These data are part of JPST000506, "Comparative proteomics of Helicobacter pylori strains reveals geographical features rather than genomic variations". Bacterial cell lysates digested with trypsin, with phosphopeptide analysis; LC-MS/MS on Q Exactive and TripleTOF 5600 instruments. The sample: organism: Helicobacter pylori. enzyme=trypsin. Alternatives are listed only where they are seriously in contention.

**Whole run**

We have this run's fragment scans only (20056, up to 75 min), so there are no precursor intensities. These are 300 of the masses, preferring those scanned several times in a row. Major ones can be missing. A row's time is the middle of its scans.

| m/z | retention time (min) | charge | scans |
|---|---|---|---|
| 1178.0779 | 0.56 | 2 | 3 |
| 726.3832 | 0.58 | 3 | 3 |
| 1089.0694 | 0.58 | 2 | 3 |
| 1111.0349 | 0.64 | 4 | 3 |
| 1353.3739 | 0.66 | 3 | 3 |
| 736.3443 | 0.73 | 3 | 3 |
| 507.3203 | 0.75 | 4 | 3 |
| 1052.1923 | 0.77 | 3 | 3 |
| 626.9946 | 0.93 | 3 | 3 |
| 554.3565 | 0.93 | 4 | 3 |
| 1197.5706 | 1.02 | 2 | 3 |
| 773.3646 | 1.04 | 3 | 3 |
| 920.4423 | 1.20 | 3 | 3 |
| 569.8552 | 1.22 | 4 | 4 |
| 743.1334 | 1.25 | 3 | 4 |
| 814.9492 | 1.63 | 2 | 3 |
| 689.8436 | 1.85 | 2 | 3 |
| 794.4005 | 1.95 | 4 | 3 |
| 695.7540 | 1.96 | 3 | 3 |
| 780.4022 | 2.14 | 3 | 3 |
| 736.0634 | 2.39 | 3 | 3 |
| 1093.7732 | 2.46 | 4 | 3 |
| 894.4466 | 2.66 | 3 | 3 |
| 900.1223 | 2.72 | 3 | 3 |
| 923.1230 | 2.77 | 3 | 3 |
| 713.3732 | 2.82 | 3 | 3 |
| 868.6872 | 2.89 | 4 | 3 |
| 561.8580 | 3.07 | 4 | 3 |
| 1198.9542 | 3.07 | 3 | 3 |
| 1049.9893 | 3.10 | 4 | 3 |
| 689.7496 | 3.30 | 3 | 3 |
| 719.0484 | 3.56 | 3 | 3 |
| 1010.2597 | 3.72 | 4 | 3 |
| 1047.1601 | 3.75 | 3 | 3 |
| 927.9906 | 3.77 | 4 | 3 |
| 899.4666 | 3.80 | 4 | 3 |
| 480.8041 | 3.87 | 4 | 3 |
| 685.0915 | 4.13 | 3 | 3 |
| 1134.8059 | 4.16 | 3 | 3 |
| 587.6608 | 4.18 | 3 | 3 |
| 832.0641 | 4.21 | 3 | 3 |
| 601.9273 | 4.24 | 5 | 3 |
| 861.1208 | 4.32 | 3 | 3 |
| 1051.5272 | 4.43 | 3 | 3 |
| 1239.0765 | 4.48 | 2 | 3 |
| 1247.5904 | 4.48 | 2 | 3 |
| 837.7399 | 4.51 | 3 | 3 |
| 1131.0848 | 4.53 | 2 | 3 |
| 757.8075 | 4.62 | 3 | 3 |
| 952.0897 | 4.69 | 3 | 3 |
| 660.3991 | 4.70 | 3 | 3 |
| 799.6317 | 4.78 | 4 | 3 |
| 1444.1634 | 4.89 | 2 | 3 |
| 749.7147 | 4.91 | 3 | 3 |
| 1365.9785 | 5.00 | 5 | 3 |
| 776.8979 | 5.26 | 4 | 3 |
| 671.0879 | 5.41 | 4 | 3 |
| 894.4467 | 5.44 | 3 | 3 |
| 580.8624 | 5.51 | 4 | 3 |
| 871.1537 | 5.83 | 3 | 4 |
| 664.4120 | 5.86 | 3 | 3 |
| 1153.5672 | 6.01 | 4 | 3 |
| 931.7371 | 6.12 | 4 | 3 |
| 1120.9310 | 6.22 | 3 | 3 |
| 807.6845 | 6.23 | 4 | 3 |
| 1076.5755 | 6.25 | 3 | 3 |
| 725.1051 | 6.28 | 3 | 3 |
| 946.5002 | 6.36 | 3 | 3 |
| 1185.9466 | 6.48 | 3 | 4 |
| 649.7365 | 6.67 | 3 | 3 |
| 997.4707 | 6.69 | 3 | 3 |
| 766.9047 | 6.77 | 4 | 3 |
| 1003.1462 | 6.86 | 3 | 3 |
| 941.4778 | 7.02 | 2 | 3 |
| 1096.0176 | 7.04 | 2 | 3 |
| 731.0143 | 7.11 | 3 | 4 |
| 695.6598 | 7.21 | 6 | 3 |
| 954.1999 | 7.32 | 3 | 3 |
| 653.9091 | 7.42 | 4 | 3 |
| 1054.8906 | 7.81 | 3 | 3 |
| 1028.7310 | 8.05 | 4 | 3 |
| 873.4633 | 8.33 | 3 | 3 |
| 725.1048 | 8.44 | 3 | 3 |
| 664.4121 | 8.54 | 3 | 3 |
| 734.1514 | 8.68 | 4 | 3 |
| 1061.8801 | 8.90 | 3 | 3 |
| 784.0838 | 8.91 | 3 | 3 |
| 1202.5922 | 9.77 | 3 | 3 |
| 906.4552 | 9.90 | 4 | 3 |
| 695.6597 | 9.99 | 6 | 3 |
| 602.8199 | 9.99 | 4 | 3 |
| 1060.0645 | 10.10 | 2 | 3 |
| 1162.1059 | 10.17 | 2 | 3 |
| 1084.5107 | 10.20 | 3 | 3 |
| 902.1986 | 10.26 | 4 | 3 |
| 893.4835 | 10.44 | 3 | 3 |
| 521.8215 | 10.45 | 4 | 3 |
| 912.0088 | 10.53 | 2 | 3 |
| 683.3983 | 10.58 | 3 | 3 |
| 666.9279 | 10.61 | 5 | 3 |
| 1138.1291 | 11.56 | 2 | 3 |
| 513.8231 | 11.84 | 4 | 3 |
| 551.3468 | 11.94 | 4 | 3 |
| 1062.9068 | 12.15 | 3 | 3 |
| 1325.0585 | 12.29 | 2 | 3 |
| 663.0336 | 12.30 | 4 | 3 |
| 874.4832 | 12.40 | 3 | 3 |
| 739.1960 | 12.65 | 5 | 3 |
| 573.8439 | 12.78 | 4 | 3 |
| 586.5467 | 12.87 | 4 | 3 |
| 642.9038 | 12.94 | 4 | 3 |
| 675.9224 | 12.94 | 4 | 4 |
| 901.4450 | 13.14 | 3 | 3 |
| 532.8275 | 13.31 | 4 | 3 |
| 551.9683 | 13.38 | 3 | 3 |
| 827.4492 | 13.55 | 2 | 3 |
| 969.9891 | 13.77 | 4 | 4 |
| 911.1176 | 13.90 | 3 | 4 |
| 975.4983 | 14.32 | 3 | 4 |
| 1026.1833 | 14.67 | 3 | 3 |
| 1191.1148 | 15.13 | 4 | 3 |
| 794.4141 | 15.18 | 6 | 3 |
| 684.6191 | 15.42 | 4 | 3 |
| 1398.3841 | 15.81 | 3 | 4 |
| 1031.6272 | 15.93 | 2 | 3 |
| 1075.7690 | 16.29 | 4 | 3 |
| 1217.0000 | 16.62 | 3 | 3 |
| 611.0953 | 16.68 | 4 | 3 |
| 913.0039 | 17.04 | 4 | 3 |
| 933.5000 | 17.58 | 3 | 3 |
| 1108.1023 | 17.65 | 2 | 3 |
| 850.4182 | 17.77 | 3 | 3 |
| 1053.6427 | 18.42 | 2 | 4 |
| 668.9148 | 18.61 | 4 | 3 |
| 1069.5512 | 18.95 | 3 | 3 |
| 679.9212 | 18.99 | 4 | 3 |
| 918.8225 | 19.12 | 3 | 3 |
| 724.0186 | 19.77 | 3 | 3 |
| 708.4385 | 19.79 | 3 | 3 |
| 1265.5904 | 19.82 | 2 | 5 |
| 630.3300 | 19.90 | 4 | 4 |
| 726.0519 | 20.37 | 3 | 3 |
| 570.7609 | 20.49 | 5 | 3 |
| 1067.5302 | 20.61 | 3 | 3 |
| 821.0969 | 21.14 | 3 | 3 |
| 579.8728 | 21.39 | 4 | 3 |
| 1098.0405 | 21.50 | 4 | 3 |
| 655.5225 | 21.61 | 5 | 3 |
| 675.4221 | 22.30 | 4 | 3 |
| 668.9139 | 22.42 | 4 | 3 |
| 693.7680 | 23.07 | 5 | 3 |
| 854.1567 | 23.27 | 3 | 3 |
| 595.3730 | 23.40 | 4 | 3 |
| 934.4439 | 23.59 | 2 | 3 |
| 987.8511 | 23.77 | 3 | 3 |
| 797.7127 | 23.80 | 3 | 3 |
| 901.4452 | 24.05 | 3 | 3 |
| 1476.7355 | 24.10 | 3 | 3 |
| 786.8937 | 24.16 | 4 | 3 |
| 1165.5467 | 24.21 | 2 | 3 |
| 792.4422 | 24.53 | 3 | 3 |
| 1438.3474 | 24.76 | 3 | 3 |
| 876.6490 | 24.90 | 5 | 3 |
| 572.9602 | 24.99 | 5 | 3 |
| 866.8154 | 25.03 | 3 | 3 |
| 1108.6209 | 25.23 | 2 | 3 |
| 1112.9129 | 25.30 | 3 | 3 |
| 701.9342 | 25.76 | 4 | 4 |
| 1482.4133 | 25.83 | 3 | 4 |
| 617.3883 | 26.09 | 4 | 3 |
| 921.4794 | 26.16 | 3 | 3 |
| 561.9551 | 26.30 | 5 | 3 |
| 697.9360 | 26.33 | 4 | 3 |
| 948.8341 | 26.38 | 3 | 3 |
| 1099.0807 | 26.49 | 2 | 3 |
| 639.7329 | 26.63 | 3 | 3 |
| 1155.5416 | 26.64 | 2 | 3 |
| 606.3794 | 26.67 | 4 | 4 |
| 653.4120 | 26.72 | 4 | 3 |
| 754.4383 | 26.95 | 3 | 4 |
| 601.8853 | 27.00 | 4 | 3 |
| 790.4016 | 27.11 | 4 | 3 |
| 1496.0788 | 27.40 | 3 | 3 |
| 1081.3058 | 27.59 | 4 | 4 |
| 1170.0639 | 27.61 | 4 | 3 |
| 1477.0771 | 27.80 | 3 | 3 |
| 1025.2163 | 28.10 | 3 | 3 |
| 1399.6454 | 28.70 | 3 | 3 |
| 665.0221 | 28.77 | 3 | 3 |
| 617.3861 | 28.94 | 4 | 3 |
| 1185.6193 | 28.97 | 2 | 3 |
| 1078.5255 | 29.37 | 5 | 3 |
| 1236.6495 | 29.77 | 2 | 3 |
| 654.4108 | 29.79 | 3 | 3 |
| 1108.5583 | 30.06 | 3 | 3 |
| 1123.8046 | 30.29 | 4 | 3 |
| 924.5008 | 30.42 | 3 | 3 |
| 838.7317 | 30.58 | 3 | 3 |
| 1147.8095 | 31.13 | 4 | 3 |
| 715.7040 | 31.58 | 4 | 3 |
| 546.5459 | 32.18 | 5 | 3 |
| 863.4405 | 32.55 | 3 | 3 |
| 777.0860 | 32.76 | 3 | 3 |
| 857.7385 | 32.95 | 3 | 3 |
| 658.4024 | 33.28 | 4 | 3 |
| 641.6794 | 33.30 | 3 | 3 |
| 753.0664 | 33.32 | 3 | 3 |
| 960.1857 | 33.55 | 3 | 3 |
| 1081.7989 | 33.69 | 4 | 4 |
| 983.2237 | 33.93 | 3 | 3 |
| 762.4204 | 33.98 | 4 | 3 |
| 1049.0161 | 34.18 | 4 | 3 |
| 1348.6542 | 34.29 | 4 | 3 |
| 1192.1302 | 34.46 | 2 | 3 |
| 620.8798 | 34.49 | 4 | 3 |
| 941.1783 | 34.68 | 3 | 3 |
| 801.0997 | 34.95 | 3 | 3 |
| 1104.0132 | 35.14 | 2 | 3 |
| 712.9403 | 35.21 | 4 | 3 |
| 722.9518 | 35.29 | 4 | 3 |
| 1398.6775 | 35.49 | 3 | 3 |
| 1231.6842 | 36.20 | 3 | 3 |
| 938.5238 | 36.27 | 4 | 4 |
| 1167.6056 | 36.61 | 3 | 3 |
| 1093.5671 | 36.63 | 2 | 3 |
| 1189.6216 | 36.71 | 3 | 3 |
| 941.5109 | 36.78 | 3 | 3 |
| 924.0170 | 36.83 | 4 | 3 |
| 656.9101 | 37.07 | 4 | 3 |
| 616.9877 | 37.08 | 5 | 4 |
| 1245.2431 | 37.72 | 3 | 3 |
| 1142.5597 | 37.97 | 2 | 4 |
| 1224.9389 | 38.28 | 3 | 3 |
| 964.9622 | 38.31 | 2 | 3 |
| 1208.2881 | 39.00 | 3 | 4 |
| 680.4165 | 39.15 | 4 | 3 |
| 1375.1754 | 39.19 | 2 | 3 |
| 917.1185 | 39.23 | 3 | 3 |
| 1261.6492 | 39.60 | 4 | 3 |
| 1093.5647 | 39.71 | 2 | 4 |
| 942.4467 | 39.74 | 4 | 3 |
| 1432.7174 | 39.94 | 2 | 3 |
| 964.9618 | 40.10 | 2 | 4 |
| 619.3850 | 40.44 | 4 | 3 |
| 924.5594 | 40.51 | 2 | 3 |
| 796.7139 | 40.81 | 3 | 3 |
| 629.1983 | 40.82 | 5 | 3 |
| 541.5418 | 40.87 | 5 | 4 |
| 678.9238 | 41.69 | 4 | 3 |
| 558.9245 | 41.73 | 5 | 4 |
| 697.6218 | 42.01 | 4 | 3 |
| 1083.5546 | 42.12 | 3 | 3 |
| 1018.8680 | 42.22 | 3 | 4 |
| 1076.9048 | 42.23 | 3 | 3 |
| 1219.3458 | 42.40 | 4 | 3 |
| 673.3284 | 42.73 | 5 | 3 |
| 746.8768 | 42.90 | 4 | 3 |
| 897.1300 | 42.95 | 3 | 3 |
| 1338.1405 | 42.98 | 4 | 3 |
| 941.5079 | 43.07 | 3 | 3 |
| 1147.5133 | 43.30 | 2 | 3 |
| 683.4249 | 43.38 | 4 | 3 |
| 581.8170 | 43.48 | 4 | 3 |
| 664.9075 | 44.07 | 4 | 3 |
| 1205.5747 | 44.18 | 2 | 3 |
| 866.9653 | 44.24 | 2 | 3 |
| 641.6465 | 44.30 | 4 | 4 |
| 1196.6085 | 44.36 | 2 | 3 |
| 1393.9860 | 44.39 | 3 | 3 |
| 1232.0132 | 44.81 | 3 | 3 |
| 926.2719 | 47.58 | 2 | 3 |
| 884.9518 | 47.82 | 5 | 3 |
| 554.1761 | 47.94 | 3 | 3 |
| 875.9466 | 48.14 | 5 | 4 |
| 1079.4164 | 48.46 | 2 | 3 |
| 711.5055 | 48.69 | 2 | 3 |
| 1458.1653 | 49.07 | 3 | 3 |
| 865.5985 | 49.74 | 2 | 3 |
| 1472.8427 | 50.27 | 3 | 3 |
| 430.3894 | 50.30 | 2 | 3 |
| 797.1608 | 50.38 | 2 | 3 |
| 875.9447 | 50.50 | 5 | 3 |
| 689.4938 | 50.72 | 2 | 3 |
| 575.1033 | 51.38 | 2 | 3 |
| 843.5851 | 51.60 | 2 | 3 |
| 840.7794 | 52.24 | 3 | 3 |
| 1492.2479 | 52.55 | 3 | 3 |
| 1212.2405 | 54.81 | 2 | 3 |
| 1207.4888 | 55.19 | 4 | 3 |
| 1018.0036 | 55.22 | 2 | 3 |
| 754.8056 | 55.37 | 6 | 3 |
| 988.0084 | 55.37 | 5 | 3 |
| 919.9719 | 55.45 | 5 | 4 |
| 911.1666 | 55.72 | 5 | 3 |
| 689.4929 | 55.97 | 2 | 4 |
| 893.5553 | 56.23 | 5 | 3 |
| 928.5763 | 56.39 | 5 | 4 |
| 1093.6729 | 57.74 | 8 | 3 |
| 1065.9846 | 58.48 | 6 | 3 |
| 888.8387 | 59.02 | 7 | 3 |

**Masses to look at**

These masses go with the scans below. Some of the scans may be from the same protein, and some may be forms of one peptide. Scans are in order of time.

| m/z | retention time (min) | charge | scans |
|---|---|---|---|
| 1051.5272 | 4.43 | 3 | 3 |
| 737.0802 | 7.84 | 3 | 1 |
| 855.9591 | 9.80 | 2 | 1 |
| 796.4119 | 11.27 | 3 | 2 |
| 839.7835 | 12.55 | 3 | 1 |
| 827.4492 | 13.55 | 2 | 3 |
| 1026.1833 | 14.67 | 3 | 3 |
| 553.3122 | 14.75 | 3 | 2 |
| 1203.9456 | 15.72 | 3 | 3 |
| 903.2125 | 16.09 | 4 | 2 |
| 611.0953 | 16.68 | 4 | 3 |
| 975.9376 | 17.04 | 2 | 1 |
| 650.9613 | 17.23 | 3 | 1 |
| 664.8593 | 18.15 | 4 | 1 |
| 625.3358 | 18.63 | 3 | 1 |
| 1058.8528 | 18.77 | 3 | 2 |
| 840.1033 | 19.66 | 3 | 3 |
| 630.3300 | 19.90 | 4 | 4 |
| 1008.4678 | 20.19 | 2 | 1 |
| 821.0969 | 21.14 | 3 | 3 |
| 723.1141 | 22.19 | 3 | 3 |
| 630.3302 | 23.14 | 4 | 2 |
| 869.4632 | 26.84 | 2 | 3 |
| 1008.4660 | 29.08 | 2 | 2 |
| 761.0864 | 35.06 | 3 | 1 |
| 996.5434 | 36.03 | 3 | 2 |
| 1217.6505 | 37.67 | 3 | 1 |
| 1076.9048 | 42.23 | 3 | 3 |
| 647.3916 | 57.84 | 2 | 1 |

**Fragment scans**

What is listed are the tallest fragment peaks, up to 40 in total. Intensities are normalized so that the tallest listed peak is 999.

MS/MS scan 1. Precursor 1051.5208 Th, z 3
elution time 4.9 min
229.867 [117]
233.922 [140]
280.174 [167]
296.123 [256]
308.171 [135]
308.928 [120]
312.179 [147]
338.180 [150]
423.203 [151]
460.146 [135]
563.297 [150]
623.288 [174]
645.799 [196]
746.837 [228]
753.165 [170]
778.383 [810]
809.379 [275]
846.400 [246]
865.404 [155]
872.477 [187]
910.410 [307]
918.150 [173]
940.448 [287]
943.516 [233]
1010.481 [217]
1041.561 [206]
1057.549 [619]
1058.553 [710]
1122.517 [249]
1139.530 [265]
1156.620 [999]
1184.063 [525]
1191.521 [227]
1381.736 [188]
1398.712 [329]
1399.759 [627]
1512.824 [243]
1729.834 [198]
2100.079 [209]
Proposed peptide: [+57.0215]-HIDNQISQESVDSMIEIVNANFSLVHR
Certainty: 0.25
Alternative assignments: H[+57.0215]IDNQISQESVDSMIEIVNANFSLVHR, probability 0.15; anything else, probability 0.60
The doubt is over which residue is modified.
Marked peaks for the first candidate: y10 = 1156.62, b6 = 778.38, y9 M+1 = 1058.55, y9 = 1057.55, y12 = 1398.71, b9 = 1122.52, y8 = 943.52, b13-H2O++ = 746.84, b10-H2O = 1191.52, b11-H2O++ = 645.80, y12-NH3 = 1381.74, y7 = 872.48, a2 = 280.17, b7 = 865.40, b3 = 423.20, y2 = 312.18, b2 = 308.17

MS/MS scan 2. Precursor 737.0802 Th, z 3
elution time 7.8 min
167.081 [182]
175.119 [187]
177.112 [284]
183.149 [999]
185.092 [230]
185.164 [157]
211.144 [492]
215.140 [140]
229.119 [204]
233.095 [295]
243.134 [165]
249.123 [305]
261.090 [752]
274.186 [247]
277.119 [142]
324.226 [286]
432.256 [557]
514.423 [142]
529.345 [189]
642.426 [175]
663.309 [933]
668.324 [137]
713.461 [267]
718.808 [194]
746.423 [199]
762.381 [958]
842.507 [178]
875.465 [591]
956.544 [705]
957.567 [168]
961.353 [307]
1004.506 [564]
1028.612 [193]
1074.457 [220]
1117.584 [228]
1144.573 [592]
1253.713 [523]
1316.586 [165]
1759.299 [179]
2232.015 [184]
Proposed peptide: FQ[+0.9840]PILLNEPSINEALQILR
Certainty: 0.80
Alternative assignments: FQPILLN[+0.9840]EPSINEALQILR, probability 0.05; anything else, probability 0.15
The doubt is over which residue is modified.
Marked peaks for the first candidate: a2 = 249.12, y6 = 713.46, y4 = 529.35, y1 = 175.12, y7 = 842.51, y5 = 642.43, b2 = 277.12

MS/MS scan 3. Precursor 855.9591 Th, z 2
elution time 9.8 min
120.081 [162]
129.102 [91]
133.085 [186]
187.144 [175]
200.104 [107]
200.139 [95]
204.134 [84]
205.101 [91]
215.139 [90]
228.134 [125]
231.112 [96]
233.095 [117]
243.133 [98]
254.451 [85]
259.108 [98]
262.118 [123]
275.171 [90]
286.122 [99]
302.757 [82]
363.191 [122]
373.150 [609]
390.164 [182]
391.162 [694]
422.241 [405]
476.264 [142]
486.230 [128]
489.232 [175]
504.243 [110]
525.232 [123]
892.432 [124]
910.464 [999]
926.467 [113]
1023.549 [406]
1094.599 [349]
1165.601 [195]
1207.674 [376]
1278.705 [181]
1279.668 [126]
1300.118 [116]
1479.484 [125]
Proposed peptide: unknown

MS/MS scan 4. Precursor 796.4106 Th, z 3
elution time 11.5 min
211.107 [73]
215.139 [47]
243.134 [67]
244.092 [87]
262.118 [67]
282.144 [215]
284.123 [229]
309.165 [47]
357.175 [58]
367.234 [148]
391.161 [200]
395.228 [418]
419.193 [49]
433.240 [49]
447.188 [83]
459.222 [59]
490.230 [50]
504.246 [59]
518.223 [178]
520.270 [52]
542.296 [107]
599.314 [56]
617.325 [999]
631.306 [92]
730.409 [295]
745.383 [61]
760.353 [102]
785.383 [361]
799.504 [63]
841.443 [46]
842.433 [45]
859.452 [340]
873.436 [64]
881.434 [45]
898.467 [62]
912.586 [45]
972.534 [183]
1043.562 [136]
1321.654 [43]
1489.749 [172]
Proposed peptide: LN[-17.0265]AIFNEIPADYAIELPSTNAK
Certainty: 0.70
Alternative assignments: anything else, probability 0.30
Marked peaks: y6 = 617.33, b4 = 395.23, b7 = 785.38, y8 = 859.45, y7 = 730.41, internal-PAD = 284.12, b3 = 282.14, internal-FNE = 391.16, y9 = 972.53, internal-PADYA = 518.22, y14 = 1489.75, a4 = 367.23, y10 = 1043.56, b5 = 542.30, internal-PADYAI = 631.31, internal-NE = 244.09, internal-PADY = 447.19, b2 = 211.11, internal-FN = 262.12, internal-EI = 243.13, b8 = 898.47, y14++ = 745.38, internal-IFNE = 504.25, internal-NEI = 357.18, y6-H2O = 599.31, y5 = 520.27, y4 = 433.24, y6++ = 309.17, internal-EI-CO = 215.14, y8-H2O = 841.44, y8-H2O M+1 = 842.43, b8-NH3 = 881.43, y12 = 1321.65

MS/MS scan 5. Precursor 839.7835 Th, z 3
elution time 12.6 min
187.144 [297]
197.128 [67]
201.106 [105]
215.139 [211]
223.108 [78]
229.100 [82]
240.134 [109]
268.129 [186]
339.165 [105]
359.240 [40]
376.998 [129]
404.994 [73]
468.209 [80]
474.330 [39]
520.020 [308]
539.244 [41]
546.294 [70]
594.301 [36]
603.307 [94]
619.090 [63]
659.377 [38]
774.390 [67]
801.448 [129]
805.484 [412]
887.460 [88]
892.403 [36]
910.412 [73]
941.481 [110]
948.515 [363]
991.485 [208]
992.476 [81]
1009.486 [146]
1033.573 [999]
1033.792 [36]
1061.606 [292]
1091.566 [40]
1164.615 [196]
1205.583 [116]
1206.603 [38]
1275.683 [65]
Proposed peptide: not identified

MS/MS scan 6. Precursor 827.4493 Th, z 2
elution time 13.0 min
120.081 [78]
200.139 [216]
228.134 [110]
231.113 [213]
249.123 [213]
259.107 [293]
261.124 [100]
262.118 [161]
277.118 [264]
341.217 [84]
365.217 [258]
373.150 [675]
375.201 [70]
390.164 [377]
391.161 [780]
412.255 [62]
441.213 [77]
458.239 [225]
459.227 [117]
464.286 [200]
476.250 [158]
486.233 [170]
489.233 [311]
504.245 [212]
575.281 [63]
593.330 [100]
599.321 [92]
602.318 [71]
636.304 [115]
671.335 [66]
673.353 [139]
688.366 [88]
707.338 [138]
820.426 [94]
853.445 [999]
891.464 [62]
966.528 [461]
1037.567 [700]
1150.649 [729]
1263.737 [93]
Proposed peptide: EFNILALPYEVFAK
Certainty: 0.99
Marked peaks: y7 = 853.45, b3 = 391.16, y10 = 1150.65, y9 = 1037.57, b3-H2O = 373.15, y8 = 966.53, internal-PYE = 390.16, internal-PYEV = 489.23, b2-H2O = 259.11, b2 = 277.12, y3 = 365.22, y2-H2O = 200.14, a2 = 249.12, b4 = 504.25, y4 = 464.29, b4-H2O = 486.23, internal-FN = 262.12, a4 = 476.25, internal-PYEVFA = 707.34, internal-PYEVF = 636.30, internal-NI = 228.13, y5 = 593.33, internal-PY = 261.12, y11 = 1263.74, b5-H2O = 599.32, b6 = 688.37, internal-NIL = 341.22, Imm-F = 120.08, internal-FNI = 375.20, b6-NH3 = 671.34, internal-NILA = 412.26

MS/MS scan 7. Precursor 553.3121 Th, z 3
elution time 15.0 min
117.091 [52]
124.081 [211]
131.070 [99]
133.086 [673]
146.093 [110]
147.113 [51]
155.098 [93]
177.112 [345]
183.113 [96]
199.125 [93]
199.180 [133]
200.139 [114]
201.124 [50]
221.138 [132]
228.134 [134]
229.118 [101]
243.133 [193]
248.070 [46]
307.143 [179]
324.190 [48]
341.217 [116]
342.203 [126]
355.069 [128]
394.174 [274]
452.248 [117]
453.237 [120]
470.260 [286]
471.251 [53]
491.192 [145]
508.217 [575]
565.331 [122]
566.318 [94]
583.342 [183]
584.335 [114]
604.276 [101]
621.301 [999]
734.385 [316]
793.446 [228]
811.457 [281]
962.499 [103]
Proposed peptide: QVLEILDLIINSC[+57.0215]K
Certainty: 0.99
Marked peaks: y5 = 621.30, y4 = 508.22, y6 = 734.39, b4 = 470.26, b7 = 811.46, y3 = 394.17, b7-H2O = 793.45, internal-LE = 243.13, b5 = 583.34, y2 = 307.14, y4-NH3 = 491.19, b2 = 228.13, internal-VLE = 342.20, b5-H2O = 565.33, b4-NH3 = 453.24, b4-H2O = 452.25, b3 = 341.22, a2 = 200.14, y8 = 962.50, internal-LD = 229.12, y5-NH3 = 604.28, b5-NH3 = 566.32, internal-EILD = 471.25, y1 = 147.11, internal-LD-CO = 201.12, b3-NH3 = 324.19, internal-SC[+57.0215] = 248.07

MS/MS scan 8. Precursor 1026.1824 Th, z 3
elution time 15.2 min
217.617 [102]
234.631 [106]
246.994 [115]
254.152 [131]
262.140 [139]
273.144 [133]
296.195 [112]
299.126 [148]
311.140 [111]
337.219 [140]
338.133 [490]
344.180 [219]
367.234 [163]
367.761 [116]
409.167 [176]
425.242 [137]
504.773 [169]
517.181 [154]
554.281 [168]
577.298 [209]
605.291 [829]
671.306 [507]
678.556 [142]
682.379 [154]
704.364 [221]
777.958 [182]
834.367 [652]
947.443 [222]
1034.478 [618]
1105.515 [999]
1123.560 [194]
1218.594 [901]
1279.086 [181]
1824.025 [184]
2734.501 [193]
Proposed peptide: [-17.0265]-QEPAPVVEEKPAIESGTIIASIYFDFDK
Certainty: 0.90
Marked peaks: y9 = 1105.52, y10 = 1218.59, b6 = 605.29, y6 = 834.37, y8 = 1034.48, y5 = 671.31, b3 = 338.13, y7 = 947.44, b7 = 704.36, a6 = 577.30, b4 = 409.17, internal-PVVEE = 554.28, internal-APVV = 367.23, internal-PVVEEK = 682.38, y2 = 262.14, internal-PVVE = 425.24, internal-PVV = 296.20, internal-YF = 311.14

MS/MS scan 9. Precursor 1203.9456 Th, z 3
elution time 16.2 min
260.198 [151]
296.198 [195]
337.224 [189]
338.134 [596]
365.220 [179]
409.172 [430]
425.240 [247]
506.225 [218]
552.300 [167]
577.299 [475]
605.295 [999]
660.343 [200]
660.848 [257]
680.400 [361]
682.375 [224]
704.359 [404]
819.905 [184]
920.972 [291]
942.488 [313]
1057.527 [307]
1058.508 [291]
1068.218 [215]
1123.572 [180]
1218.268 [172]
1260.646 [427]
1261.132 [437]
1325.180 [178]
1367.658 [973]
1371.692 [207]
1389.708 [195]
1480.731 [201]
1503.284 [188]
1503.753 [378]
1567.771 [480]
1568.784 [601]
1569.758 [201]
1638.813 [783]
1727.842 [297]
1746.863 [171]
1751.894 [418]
Against scan 8, the neutral mass is about 533.29 Da heavier. Recurring here: scan 8's b3, b4, b6 and b7. Moved by the same mass: that scan's y6 to 1367.66 (y10 here), y7 to 1480.73 (y11 here), y8 to 1567.77 (y12 here), y9 to 1638.81 (y13 here), y10 to 1751.89 (y14 here).
Proposed peptide: [-17.0265]-QEPAPVVEEKPAIESGTIIASIYFDFDKYEIK
Certainty: 0.99
Marked peaks: b6 = 605.30, y10 = 1367.66, y13 = 1638.81, y12 M+1 = 1568.78, b3 = 338.13, y12 = 1567.77, a6 = 577.30, y22++ M+1 = 1261.13, b4 = 409.17, y22++ = 1260.65, y14 = 1751.89, b7 = 704.36, y5 = 680.40, y7 = 942.49, y8 = 1057.53, b17-H2O = 1727.84, b18-H2O++ = 920.97, internal-PVVE = 425.24, internal-PVVEEK = 682.38, b5 = 506.23, b13 = 1371.69, b15-H2O = 1569.76, y11 = 1480.73, internal-PVV = 296.20, y26++ = 1503.28, y13++ = 819.91, internal-PAPV = 365.22, y4 = 552.30, y2 = 260.20

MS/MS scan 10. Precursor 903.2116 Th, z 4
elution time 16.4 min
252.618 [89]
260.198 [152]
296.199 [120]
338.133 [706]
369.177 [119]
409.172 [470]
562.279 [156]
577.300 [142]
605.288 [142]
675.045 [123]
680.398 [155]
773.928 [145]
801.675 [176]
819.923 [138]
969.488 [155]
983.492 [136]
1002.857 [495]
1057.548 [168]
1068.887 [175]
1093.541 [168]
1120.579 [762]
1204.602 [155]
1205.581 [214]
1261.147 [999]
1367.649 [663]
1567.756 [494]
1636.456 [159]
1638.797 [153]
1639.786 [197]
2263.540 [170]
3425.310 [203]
The same neutral mass as scan 9, in a different charge state and at about the same time. The peaks in common include that scan's b6, y2, y5, y8, y10, y12, y13 and y13++.
Proposed peptide: [-17.0265]-QEPAPVVEEKPAIESGTIIASIYFDFDKYEIK
Certainty: 0.90
Marked peaks: b3 = 338.13, y10 = 1367.65, y12 = 1567.76, b4 = 409.17, y13 M+1 = 1639.79, y8 = 1057.55, y25+++ = 969.49, y5 = 680.40, y9 = 1204.60, y13 = 1638.80, y2 = 260.20, a6 = 577.30, b6 = 605.29, y13++ = 819.92, y16++ = 983.49, y17+++ = 675.05, internal-PVV = 296.20

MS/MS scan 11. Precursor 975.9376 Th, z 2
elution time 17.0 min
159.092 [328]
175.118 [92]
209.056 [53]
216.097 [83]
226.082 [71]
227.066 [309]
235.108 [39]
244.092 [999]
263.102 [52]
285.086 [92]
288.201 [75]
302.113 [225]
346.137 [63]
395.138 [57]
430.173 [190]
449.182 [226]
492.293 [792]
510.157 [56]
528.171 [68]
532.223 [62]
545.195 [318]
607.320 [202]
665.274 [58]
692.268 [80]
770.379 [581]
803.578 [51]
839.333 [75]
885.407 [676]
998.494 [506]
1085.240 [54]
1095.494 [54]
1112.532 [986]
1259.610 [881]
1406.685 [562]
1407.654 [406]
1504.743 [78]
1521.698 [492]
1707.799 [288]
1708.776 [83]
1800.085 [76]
Proposed peptide: DQWDFFNLDYDGFIR
Certainty: 0.99
Marked peaks: b2 = 244.09, y9 = 1112.53, y10 = 1259.61, y4 = 492.29, y7 = 885.41, y6 = 770.38, y11 = 1406.69, y8 = 998.49, y12 = 1521.70, Imm-W = 159.09, b4 = 545.20, b2-NH3 = 227.07, y13 = 1707.80, internal-WDF = 449.18, internal-WD = 302.11, y5 = 607.32, b3 = 430.17, y1 = 175.12, y13 M+1 = 1708.78, a2 = 216.10, b5 = 692.27, y2 = 288.20, b6 = 839.33, b2-H2O = 226.08, b4-NH3 = 528.17, y9-NH3 = 1095.49, internal-DF = 263.10, internal-DF-CO = 235.11

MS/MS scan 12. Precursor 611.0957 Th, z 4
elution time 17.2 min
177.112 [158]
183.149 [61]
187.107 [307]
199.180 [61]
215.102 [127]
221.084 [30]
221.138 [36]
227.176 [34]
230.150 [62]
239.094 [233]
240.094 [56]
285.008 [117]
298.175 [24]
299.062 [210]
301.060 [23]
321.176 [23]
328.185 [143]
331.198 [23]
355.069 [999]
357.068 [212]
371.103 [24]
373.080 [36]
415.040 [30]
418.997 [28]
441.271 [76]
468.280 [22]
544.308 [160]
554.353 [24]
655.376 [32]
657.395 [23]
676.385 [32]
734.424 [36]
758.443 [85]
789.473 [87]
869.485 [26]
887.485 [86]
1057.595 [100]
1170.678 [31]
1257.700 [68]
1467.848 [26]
Proposed peptide: none found

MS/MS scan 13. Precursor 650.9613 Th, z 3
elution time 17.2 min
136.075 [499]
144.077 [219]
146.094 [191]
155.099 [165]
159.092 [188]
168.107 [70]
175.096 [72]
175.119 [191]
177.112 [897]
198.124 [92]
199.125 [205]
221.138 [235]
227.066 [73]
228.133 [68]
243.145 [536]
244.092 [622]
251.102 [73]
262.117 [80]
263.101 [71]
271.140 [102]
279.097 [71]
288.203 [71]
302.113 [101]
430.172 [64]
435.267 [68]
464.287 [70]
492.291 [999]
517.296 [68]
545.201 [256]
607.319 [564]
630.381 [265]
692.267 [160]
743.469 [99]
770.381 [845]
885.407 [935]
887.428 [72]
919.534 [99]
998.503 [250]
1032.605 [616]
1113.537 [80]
Same neutral mass as scan 11, in a different charge state and at about the same time. Shared peaks include that scan's b5, y1, y2, y4, y5, y6, y7 and y8.
Proposed peptide: DQWDFFNLDYDGFIR
Certainty: 0.99
Marked peaks: y4 = 492.29, y7 = 885.41, y6 = 770.38, b2 = 244.09, y5 = 607.32, Imm-Y = 136.08, b4 = 545.20, y8 = 998.50, y1 = 175.12, Imm-W = 159.09, b5 = 692.27, internal-WD = 302.11, internal-FN = 262.12, internal-DY-CO = 251.10, b2-NH3 = 227.07, internal-DF = 263.10, y2 = 288.20, internal-DY = 279.10, y3 = 435.27, internal-NL = 228.13, b3 = 430.17

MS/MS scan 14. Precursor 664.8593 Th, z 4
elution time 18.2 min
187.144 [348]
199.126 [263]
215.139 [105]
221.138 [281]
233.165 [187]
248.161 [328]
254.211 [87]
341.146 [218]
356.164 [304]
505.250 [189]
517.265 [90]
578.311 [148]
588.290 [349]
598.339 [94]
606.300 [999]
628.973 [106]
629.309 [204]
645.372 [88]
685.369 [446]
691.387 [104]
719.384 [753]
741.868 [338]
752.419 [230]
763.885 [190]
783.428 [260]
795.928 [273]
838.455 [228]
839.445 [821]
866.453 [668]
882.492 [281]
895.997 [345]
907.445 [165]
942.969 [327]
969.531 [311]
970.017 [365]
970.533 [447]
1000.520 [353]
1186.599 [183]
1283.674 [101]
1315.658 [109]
Proposed peptide: RFSNTLFLSSVDRYFTTLLFTK
Certainty: 0.90
Marked peaks: b5 = 606.30, y14++ = 839.45, b6 = 719.38, b7 = 866.45, y16++ M+2 = 970.53, y16++ M+1 = 970.02, b5-H2O = 588.29, internal-TL-CO = 187.14, y15++ = 896.00, y2 = 248.16, y16++ = 969.53, y13++ = 795.93, y12++ = 752.42, a7 = 838.46, b4 = 505.25, a5 = 578.31, internal-TL = 215.14, a6 = 691.39, y10++ = 645.37

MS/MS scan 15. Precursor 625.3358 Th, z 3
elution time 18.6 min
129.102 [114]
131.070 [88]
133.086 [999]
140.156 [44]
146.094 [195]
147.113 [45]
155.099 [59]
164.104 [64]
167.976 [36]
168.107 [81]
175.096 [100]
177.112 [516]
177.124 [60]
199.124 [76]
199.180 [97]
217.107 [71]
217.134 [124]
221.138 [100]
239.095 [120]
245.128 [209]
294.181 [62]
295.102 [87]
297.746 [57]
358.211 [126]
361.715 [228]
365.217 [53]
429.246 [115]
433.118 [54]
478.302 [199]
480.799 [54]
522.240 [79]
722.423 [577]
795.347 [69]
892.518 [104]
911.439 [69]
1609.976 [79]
Proposed peptide: ILMNYFEAGLPFLAFK
Certainty: 0.98
Marked peaks: y6 = 722.42, y6++ = 361.72, y4 = 478.30, internal-LPF = 358.21, internal-PFLA = 429.25, y1-H2O = 129.10, a2 = 199.18, internal-LMNY = 522.24, b7 = 911.44, y2 = 294.18, y3 = 365.22, y1 = 147.11

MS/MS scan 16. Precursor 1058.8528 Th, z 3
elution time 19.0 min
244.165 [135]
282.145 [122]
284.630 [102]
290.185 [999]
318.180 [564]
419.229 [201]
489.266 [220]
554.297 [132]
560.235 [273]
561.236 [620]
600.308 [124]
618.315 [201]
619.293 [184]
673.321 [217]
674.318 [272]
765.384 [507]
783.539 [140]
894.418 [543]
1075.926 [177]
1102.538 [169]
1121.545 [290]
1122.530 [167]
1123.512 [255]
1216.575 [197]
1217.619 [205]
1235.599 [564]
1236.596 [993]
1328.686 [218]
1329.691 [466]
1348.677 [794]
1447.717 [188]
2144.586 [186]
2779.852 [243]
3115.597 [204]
Proposed peptide: [+57.0215]-FLTAQNYNNIFENTVLNNLEFEDNLK
Certainty: 0.35
Alternative assignments: anything else, probability 0.65
Marked peaks: a2 = 290.19, b10 = 1236.60, y11 = 1348.68, b2 = 318.18, y10 = 1235.60, y7 = 894.42, y6 = 765.38, y9 = 1121.55, b9 = 1123.51, y4 = 489.27, b3 = 419.23, b5 = 618.32, y12 = 1447.72, y9 M+1 = 1122.53, b5-H2O = 600.31

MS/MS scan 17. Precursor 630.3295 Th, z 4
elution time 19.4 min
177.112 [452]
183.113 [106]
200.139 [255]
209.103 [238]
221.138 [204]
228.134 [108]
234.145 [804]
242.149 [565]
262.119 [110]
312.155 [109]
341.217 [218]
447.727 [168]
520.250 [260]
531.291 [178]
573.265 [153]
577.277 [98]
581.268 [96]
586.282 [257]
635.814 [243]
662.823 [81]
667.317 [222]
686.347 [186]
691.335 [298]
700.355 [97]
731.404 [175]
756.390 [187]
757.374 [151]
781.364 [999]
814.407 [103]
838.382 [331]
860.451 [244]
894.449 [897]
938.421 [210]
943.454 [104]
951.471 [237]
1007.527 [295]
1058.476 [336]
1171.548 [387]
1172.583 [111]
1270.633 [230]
Proposed peptide: AHPDVFNLLLQVLDEGH[+57.0215]LTDSK
Certainty: 0.50
Alternative assignments: AHPDVFNLLLQVLDE[+57.0215]GHLTDSK, probability 0.10; AHPDVFNLLLQVLDEGHLTD[+57.0215]SK, probability 0.10; anything else, probability 0.30
The doubt is over which residue is modified.
Marked peaks for the first candidate: b7 = 781.36, b8 = 894.45, y2 = 234.15, internal-LQ = 242.15, y10 = 1171.55, y9 = 1058.48, y12-NH3++ = 691.34, b9 = 1007.53, b5 = 520.25, y10++ = 586.28, internal-NL-CO = 200.14, y11++ = 635.81, b2 = 209.10, y11 = 1270.63, b6 = 667.32, internal-NLL = 341.22, y13++ = 756.39, internal-PDVFNL = 686.35, b8++ = 447.73, internal-PDVFN = 573.27, y6 = 757.37, internal-FN = 262.12, internal-PDV = 312.16, internal-NL = 228.13, y8 = 943.45, y7 = 814.41, y10-H2O++ = 577.28

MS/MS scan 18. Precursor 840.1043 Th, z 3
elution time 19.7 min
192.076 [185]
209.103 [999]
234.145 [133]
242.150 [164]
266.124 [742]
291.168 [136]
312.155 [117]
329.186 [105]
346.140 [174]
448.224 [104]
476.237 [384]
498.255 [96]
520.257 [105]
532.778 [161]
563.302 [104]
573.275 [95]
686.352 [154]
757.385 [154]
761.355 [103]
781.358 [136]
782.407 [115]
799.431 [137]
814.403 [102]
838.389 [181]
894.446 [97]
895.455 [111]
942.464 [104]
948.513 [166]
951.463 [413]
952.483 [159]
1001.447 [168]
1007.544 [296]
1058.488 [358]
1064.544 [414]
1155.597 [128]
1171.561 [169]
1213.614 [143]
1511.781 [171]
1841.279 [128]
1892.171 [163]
Proposed peptide: AHPDVFNLLLQVLDEGH[+57.0215]LTDSK
Certainty: 0.45
Alternative assignments: AHPD[+57.0215]VFNLLLQVLDEGHLTDSK, probability 0.05; anything else, probability 0.50
The doubt is over which residue is modified.
Marked peaks for the first candidate: b2 = 209.10, y9 = 1058.49, b9 = 1007.54, y13 = 1511.78, y10 = 1171.56, internal-PDVFNL = 686.35, y6 = 757.39, b7 = 781.36, y2 = 234.15, y20++ = 1155.60, internal-PDV = 312.16, b5 = 520.26, y5 = 563.30, y7 = 814.40, b8 = 894.45, internal-PDVFN = 573.28

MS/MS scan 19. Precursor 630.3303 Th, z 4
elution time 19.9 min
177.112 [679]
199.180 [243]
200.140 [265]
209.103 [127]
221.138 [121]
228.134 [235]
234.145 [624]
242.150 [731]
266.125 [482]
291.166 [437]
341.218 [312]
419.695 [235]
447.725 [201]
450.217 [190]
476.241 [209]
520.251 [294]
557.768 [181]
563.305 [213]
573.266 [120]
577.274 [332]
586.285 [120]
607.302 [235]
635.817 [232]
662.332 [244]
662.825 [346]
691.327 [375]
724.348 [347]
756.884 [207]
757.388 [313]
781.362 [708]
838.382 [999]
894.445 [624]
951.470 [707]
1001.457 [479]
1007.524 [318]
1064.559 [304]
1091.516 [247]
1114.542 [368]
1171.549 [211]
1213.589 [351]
Proposed peptide: AH[+57.0215]PDVFNLLLQVLDEGHLTDSK
Certainty: 0.40
Alternative assignments: [+57.0215]-AHPDVFNLLLQVLDEGHLTDSK, probability 0.25; anything else, probability 0.35
The doubt is over which residue is modified.
Marked peaks for the first candidate: b7 = 838.38, internal-LQ = 242.15, b8 = 951.47, y2 = 234.15, b2 = 266.13, y9 = 1001.46, y10 = 1114.54, y11 = 1213.59, b6 = 724.35, y12-NH3++ = 662.83, b5 = 577.27, y7 = 757.39, internal-NLL = 341.22, b9 = 1064.56, internal-NL-CO = 200.14, y12-H2O++ = 662.33, internal-NL = 228.13, y11++ = 607.30, b7++ = 419.70, y5 = 563.31, b8++ = 476.24, y4 = 450.22, y10++ = 557.77, internal-PDVFN = 573.27

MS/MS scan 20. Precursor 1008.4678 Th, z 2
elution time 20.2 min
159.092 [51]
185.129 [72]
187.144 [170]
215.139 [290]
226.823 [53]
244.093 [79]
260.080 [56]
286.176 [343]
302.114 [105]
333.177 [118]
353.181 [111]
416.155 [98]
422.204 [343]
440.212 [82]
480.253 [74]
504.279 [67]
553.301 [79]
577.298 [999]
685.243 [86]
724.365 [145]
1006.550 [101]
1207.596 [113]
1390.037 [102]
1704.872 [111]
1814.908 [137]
Proposed peptide: DWNEFEMGAVLFPFE[+57.0215]K
Certainty: 0.35
Alternative assignments: anything else, probability 0.65
Marked peaks: y4 = 577.30, y5 = 724.37, y2 = 333.18, b2 = 302.11, b3 = 416.16, internal-NE = 244.09, y8++ = 504.28, Imm-W = 159.09

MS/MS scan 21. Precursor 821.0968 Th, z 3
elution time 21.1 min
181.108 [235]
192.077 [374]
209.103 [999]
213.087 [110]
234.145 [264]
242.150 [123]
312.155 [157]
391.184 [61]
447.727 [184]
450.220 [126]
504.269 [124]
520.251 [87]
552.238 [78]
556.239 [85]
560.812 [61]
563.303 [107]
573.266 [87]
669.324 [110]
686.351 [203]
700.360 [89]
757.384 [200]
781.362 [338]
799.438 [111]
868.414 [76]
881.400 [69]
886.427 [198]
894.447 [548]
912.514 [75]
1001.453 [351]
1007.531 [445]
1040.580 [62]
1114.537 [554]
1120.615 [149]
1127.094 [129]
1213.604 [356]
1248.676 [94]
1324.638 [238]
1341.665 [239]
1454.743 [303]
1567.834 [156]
Proposed peptide: AHPDVFNLLLQVLDEGHLTDSK
Certainty: 0.99
Marked peaks: b2 = 209.10, y10 = 1114.54, b8 = 894.45, b9 = 1007.53, y11 = 1213.60, y9 = 1001.45, b7 = 781.36, y13 = 1454.74, y2 = 234.15, y12 = 1341.67, y12-NH3 = 1324.64, a2 = 181.11, internal-PDVFNL = 686.35, y7 = 757.38, y8 = 886.43, b8++ = 447.73, internal-PDV = 312.16, y14 = 1567.83, b10 = 1120.62, y20++ = 1127.09, y4 = 450.22, b9++ = 504.27, internal-LQ = 242.15, internal-PD = 213.09, y5 = 563.30, b11 = 1248.68, y6 = 700.36, b5 = 520.25, internal-PDVFN = 573.27, y8-H2O = 868.41, b10++ = 560.81, b7++ = 391.18

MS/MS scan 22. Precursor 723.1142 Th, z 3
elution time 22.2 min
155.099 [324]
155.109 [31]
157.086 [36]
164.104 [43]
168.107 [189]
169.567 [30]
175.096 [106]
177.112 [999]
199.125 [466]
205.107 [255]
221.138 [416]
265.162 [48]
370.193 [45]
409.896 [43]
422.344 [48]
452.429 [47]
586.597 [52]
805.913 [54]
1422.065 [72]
Proposed peptide: unidentified

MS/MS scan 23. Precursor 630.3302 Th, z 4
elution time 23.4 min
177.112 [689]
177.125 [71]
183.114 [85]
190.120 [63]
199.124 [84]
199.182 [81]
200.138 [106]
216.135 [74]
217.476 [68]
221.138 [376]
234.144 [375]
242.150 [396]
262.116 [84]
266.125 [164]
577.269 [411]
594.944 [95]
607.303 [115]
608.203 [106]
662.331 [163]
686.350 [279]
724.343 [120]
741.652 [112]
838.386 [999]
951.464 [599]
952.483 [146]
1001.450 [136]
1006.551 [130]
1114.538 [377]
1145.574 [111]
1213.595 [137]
Proposed peptide: [+57.0215]-AHPDVFNLLLQVLDEGHLTDSK
Certainty: 0.30
Alternative assignments: AH[+57.0215]PDVFNLLLQVLDEGHLTDSK, probability 0.05; anything else, probability 0.65
The doubt is over which residue is modified.
Marked peaks for the first candidate: b7 = 838.39, b8 = 951.46, b5 = 577.27, internal-LQ = 242.15, y10 = 1114.54, y2 = 234.14, internal-PDVFNL = 686.35, b2 = 266.13, y12-H2O++ = 662.33, b8 M+1 = 952.48, y11 = 1213.60, y9 = 1001.45, b6 = 724.34, y11++ = 607.30, internal-FN = 262.12, y2-H2O = 216.14

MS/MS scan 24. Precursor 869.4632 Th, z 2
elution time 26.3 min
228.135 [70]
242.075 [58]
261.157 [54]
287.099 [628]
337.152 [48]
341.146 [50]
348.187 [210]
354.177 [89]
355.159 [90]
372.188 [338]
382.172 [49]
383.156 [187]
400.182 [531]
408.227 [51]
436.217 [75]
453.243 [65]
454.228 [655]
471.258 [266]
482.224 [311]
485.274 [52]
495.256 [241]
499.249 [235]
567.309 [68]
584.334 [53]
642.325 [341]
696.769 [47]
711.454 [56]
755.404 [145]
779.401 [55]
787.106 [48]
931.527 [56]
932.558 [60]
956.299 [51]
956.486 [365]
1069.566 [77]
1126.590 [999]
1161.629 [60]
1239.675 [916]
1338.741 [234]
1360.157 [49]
Proposed peptide: DGNLVIGLSNIFFSNK
Certainty: 0.99
Marked peaks: y10 = 1126.59, y11 = 1239.68, b3 = 287.10, b4 = 400.18, y8 = 956.49, y5 = 642.33, a4 = 372.19, b5-NH3 = 482.22, a5 = 471.26, y4 = 495.26, b5 = 499.25, y12 = 1338.74, y3 = 348.19, b4-NH3 = 383.16, y6 = 755.40, y9 = 1069.57, internal-NL = 228.14, y2 = 261.16, internal-IFF = 408.23, b4-H2O = 382.17

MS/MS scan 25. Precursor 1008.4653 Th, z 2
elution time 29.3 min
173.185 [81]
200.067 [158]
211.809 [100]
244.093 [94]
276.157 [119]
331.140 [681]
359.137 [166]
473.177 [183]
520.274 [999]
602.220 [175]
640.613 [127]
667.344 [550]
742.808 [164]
Proposed peptide: [+57.0215]-DWNEFEMGAVLFPFEK
Certainty: 0.35
Alternative assignments: anything else, probability 0.65
Marked peaks: y4 = 520.27, a2 = 331.14, y5 = 667.34, b3 = 473.18, b4 = 602.22, b2 = 359.14, y2 = 276.16, internal-NE = 244.09

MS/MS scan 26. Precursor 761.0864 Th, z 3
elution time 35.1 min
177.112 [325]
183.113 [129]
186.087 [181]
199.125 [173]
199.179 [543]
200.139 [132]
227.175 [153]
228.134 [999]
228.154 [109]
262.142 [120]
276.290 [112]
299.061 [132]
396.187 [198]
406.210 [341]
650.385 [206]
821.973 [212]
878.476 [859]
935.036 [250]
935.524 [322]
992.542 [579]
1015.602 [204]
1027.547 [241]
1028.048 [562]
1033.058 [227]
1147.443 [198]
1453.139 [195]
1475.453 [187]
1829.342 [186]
Proposed peptide: INANLNNDLGNLLNRLLGMAK
Certainty: 0.90
Marked peaks: b2 = 228.13, y16++ = 878.48, y19++ M+1 = 1028.05, internal-LL-CO = 199.18, y4 = 406.21, y17++ M+1 = 935.52, y17++ = 935.04, y19++ = 1027.55, y12++ = 650.39, y9 = 1015.60, b4-NH3 = 396.19, internal-NA = 186.09, internal-LL = 227.18, a2 = 200.14

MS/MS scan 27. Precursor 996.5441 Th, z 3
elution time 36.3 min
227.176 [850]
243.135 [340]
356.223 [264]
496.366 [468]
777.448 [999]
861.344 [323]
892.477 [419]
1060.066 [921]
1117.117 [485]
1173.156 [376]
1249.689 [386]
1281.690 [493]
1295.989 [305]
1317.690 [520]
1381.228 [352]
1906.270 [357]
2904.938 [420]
Proposed peptide: ILEASELLAVAIQHEIDHLN[+0.9840]GVLFVDK
Certainty: 0.60
Alternative assignments: anything else, probability 0.40
Marked peaks: y7 = 777.45, y19++ = 1060.07, b2 = 227.18, y8 = 892.48, y21++ = 1173.16, y25++ = 1381.23, internal-LE = 243.14, b3 = 356.22

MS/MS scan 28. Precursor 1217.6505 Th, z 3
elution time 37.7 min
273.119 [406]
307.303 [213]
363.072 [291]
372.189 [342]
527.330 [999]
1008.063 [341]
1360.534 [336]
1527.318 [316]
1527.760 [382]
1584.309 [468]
Proposed peptide: SANVILFIDEIHTIVGAGASEGGM[+15.9949]DAANILKPALAR
Certainty: 0.60
Alternative assignments: anything else, probability 0.40
Marked peaks: y5 = 527.33, b3 = 273.12, b4 = 372.19, y30++ = 1527.32

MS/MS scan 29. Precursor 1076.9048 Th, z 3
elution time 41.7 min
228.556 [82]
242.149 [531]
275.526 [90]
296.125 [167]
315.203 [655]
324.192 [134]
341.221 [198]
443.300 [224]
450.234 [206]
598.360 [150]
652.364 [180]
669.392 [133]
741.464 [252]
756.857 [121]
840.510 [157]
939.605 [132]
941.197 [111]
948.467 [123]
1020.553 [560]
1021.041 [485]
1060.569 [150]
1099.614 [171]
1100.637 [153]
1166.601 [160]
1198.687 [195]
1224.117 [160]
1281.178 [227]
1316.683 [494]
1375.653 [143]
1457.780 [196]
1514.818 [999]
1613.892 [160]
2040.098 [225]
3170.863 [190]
Proposed peptide: QIVSGIALDYEPESLVGQMVC[+57.0215]VVANLKPAK
Certainty: 0.99
Marked peaks: y14 = 1514.82, y3 = 315.20, y19++ = 1020.55, b2 = 242.15, y19++ M+1 = 1021.04, y7 = 741.46, y19 = 2040.10, y4 = 443.30, b3 = 341.22, y13 = 1457.78, y11 = 1198.69, b7-NH3 = 652.36, y10 = 1099.61, y15 = 1613.89, y21++ = 1166.60, y22++ = 1224.12, b6 = 598.36, b10 = 1060.57, b3-NH3 = 324.19, b7 = 669.39, y9 = 939.61

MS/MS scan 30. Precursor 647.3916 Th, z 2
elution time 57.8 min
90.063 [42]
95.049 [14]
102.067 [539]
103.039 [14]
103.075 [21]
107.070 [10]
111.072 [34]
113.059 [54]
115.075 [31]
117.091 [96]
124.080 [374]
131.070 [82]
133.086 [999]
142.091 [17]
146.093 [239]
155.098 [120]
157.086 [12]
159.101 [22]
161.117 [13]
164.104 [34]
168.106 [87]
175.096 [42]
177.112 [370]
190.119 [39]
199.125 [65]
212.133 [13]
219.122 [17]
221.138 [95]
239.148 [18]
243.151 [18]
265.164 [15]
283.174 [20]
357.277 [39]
Proposed peptide: EKIIKLSTFSK
Certainty: 0.60
Alternative assignments: anything else, probability 0.40
Marked peaks: none

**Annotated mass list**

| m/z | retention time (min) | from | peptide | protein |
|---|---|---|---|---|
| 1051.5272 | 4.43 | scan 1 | [+57.0215]-HIDNQISQESVDSMIEIVNANFSLVHR (only a guess) | M3 family oligoendopeptidase (A0ABD7CBI4), if the peptide is right |
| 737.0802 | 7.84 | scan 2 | FQ[+0.9840]PILLNEPSINEALQILR (site uncertain) | clpB |
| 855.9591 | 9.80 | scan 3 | unassigned | - |
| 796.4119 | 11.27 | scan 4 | LN[-17.0265]AIFNEIPADYAIELPSTNAK (uncertain) | a variant or close relative of Disulfide isomerase (A0A2T6TDQ8), if the peptide is right |
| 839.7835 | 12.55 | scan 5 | unassigned | - |
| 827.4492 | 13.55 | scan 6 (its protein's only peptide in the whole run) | EFNILALPYEVFAK | DUF1882 domain-containing protein (A0A0J8H3Y7) (rests on one peptide) |
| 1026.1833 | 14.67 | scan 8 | [-17.0265]-QEPAPVVEEKPAIESGTIIASIYFDFDK | Peptidoglycan-binding protein (A0A1Q9JC45) |
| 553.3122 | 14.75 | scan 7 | QVLEILDLIINSC[+57.0215]K | rocF |
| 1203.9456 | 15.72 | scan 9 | [-17.0265]-QEPAPVVEEKPAIESGTIIASIYFDFDKYEIK | Peptidoglycan-binding protein (A0A1Q9JC45) |
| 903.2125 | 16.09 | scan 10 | [-17.0265]-QEPAPVVEEKPAIESGTIIASIYFDFDKYEIK | Peptidoglycan-binding protein (A0A1Q9JC45) |
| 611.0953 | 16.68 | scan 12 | unassigned | - |
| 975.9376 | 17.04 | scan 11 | DQWDFFNLDYDGFIR | metG |
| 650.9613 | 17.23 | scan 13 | DQWDFFNLDYDGFIR | metG |
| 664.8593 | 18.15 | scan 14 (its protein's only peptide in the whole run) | RFSNTLFLSSVDRYFTTLLFTK | yidC (rests on one peptide) |
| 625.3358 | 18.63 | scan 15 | ILMNYFEAGLPFLAFK | nrdA |
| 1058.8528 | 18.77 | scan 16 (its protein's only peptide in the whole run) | [+57.0215]-FLTAQNYNNIFENTVLNNLEFEDNLK (only a guess) | DUF262 domain-containing protein (A0ABD7CCN1), if the peptide is right (rests on one peptide) |
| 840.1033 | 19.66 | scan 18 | AHPDVFNLLLQVLDEGH[+57.0215]LTDSK (only a guess) | clpB, if the peptide is right |
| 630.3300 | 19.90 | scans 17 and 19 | AHPDVFNLLLQVLDEGH[+57.0215]LTDSK (only a guess) | clpB, if the peptide is right |
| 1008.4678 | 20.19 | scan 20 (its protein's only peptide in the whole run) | DWNEFEMGAVLFPFE[+57.0215]K (only a guess) | porD, if the peptide is right (rests on one peptide) |
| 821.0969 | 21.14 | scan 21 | AHPDVFNLLLQVLDEGHLTDSK | clpB |
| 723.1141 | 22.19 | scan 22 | unassigned | - |
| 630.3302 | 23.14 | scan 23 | [+57.0215]-AHPDVFNLLLQVLDEGHLTDSK (only a guess) | clpB, if the peptide is right |
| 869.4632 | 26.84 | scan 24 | DGNLVIGLSNIFFSNK | Disulfide isomerase (A0A2T6TDQ8) |
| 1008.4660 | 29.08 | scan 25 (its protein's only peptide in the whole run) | [+57.0215]-DWNEFEMGAVLFPFEK (only a guess) | porD, if the peptide is right (rests on one peptide) |
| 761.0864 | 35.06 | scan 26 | INANLNNDLGNLLNRLLGMAK | metG |
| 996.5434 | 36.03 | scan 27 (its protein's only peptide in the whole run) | ILEASELLAVAIQHEIDHLN[+0.9840]GVLFVDK (uncertain) | def, if the peptide is right (rests on one peptide) |
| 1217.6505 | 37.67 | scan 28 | SANVILFIDEIHTIVGAGASEGGM[+15.9949]DAANILKPALAR (uncertain) | clpB, if the peptide is right |
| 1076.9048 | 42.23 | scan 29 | QIVSGIALDYEPESLVGQMVC[+57.0215]VVANLKPAK | a variant or close relative of metG |
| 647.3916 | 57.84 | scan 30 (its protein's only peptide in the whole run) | EKIIKLSTFSK (uncertain) | a variant or close relative of Pyridoxal phosphate-dependent aminotransferase family protein (A0ABD7CBT9), if the peptide is right (rests on one peptide) |

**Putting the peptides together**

- Scans 2 and 21: 2 peptides of Chaperone protein ClpB (clpB, P71404). These scans cover residues 330-348 and 682-703 of its 856 residues. Scans 17, 18, 19, 23 and 28 may belong here too.
- Scans 8, 9 and 10: 2 peptides of Peptidoglycan-binding protein (BIZ48_07135, A0A1Q9JC45). These scans cover residues 59-90 of its 183 residues.
- Scans 11, 13, 26 and 29: 3 peptides of Methionine--tRNA ligase (metG, P56127) or of its close relatives.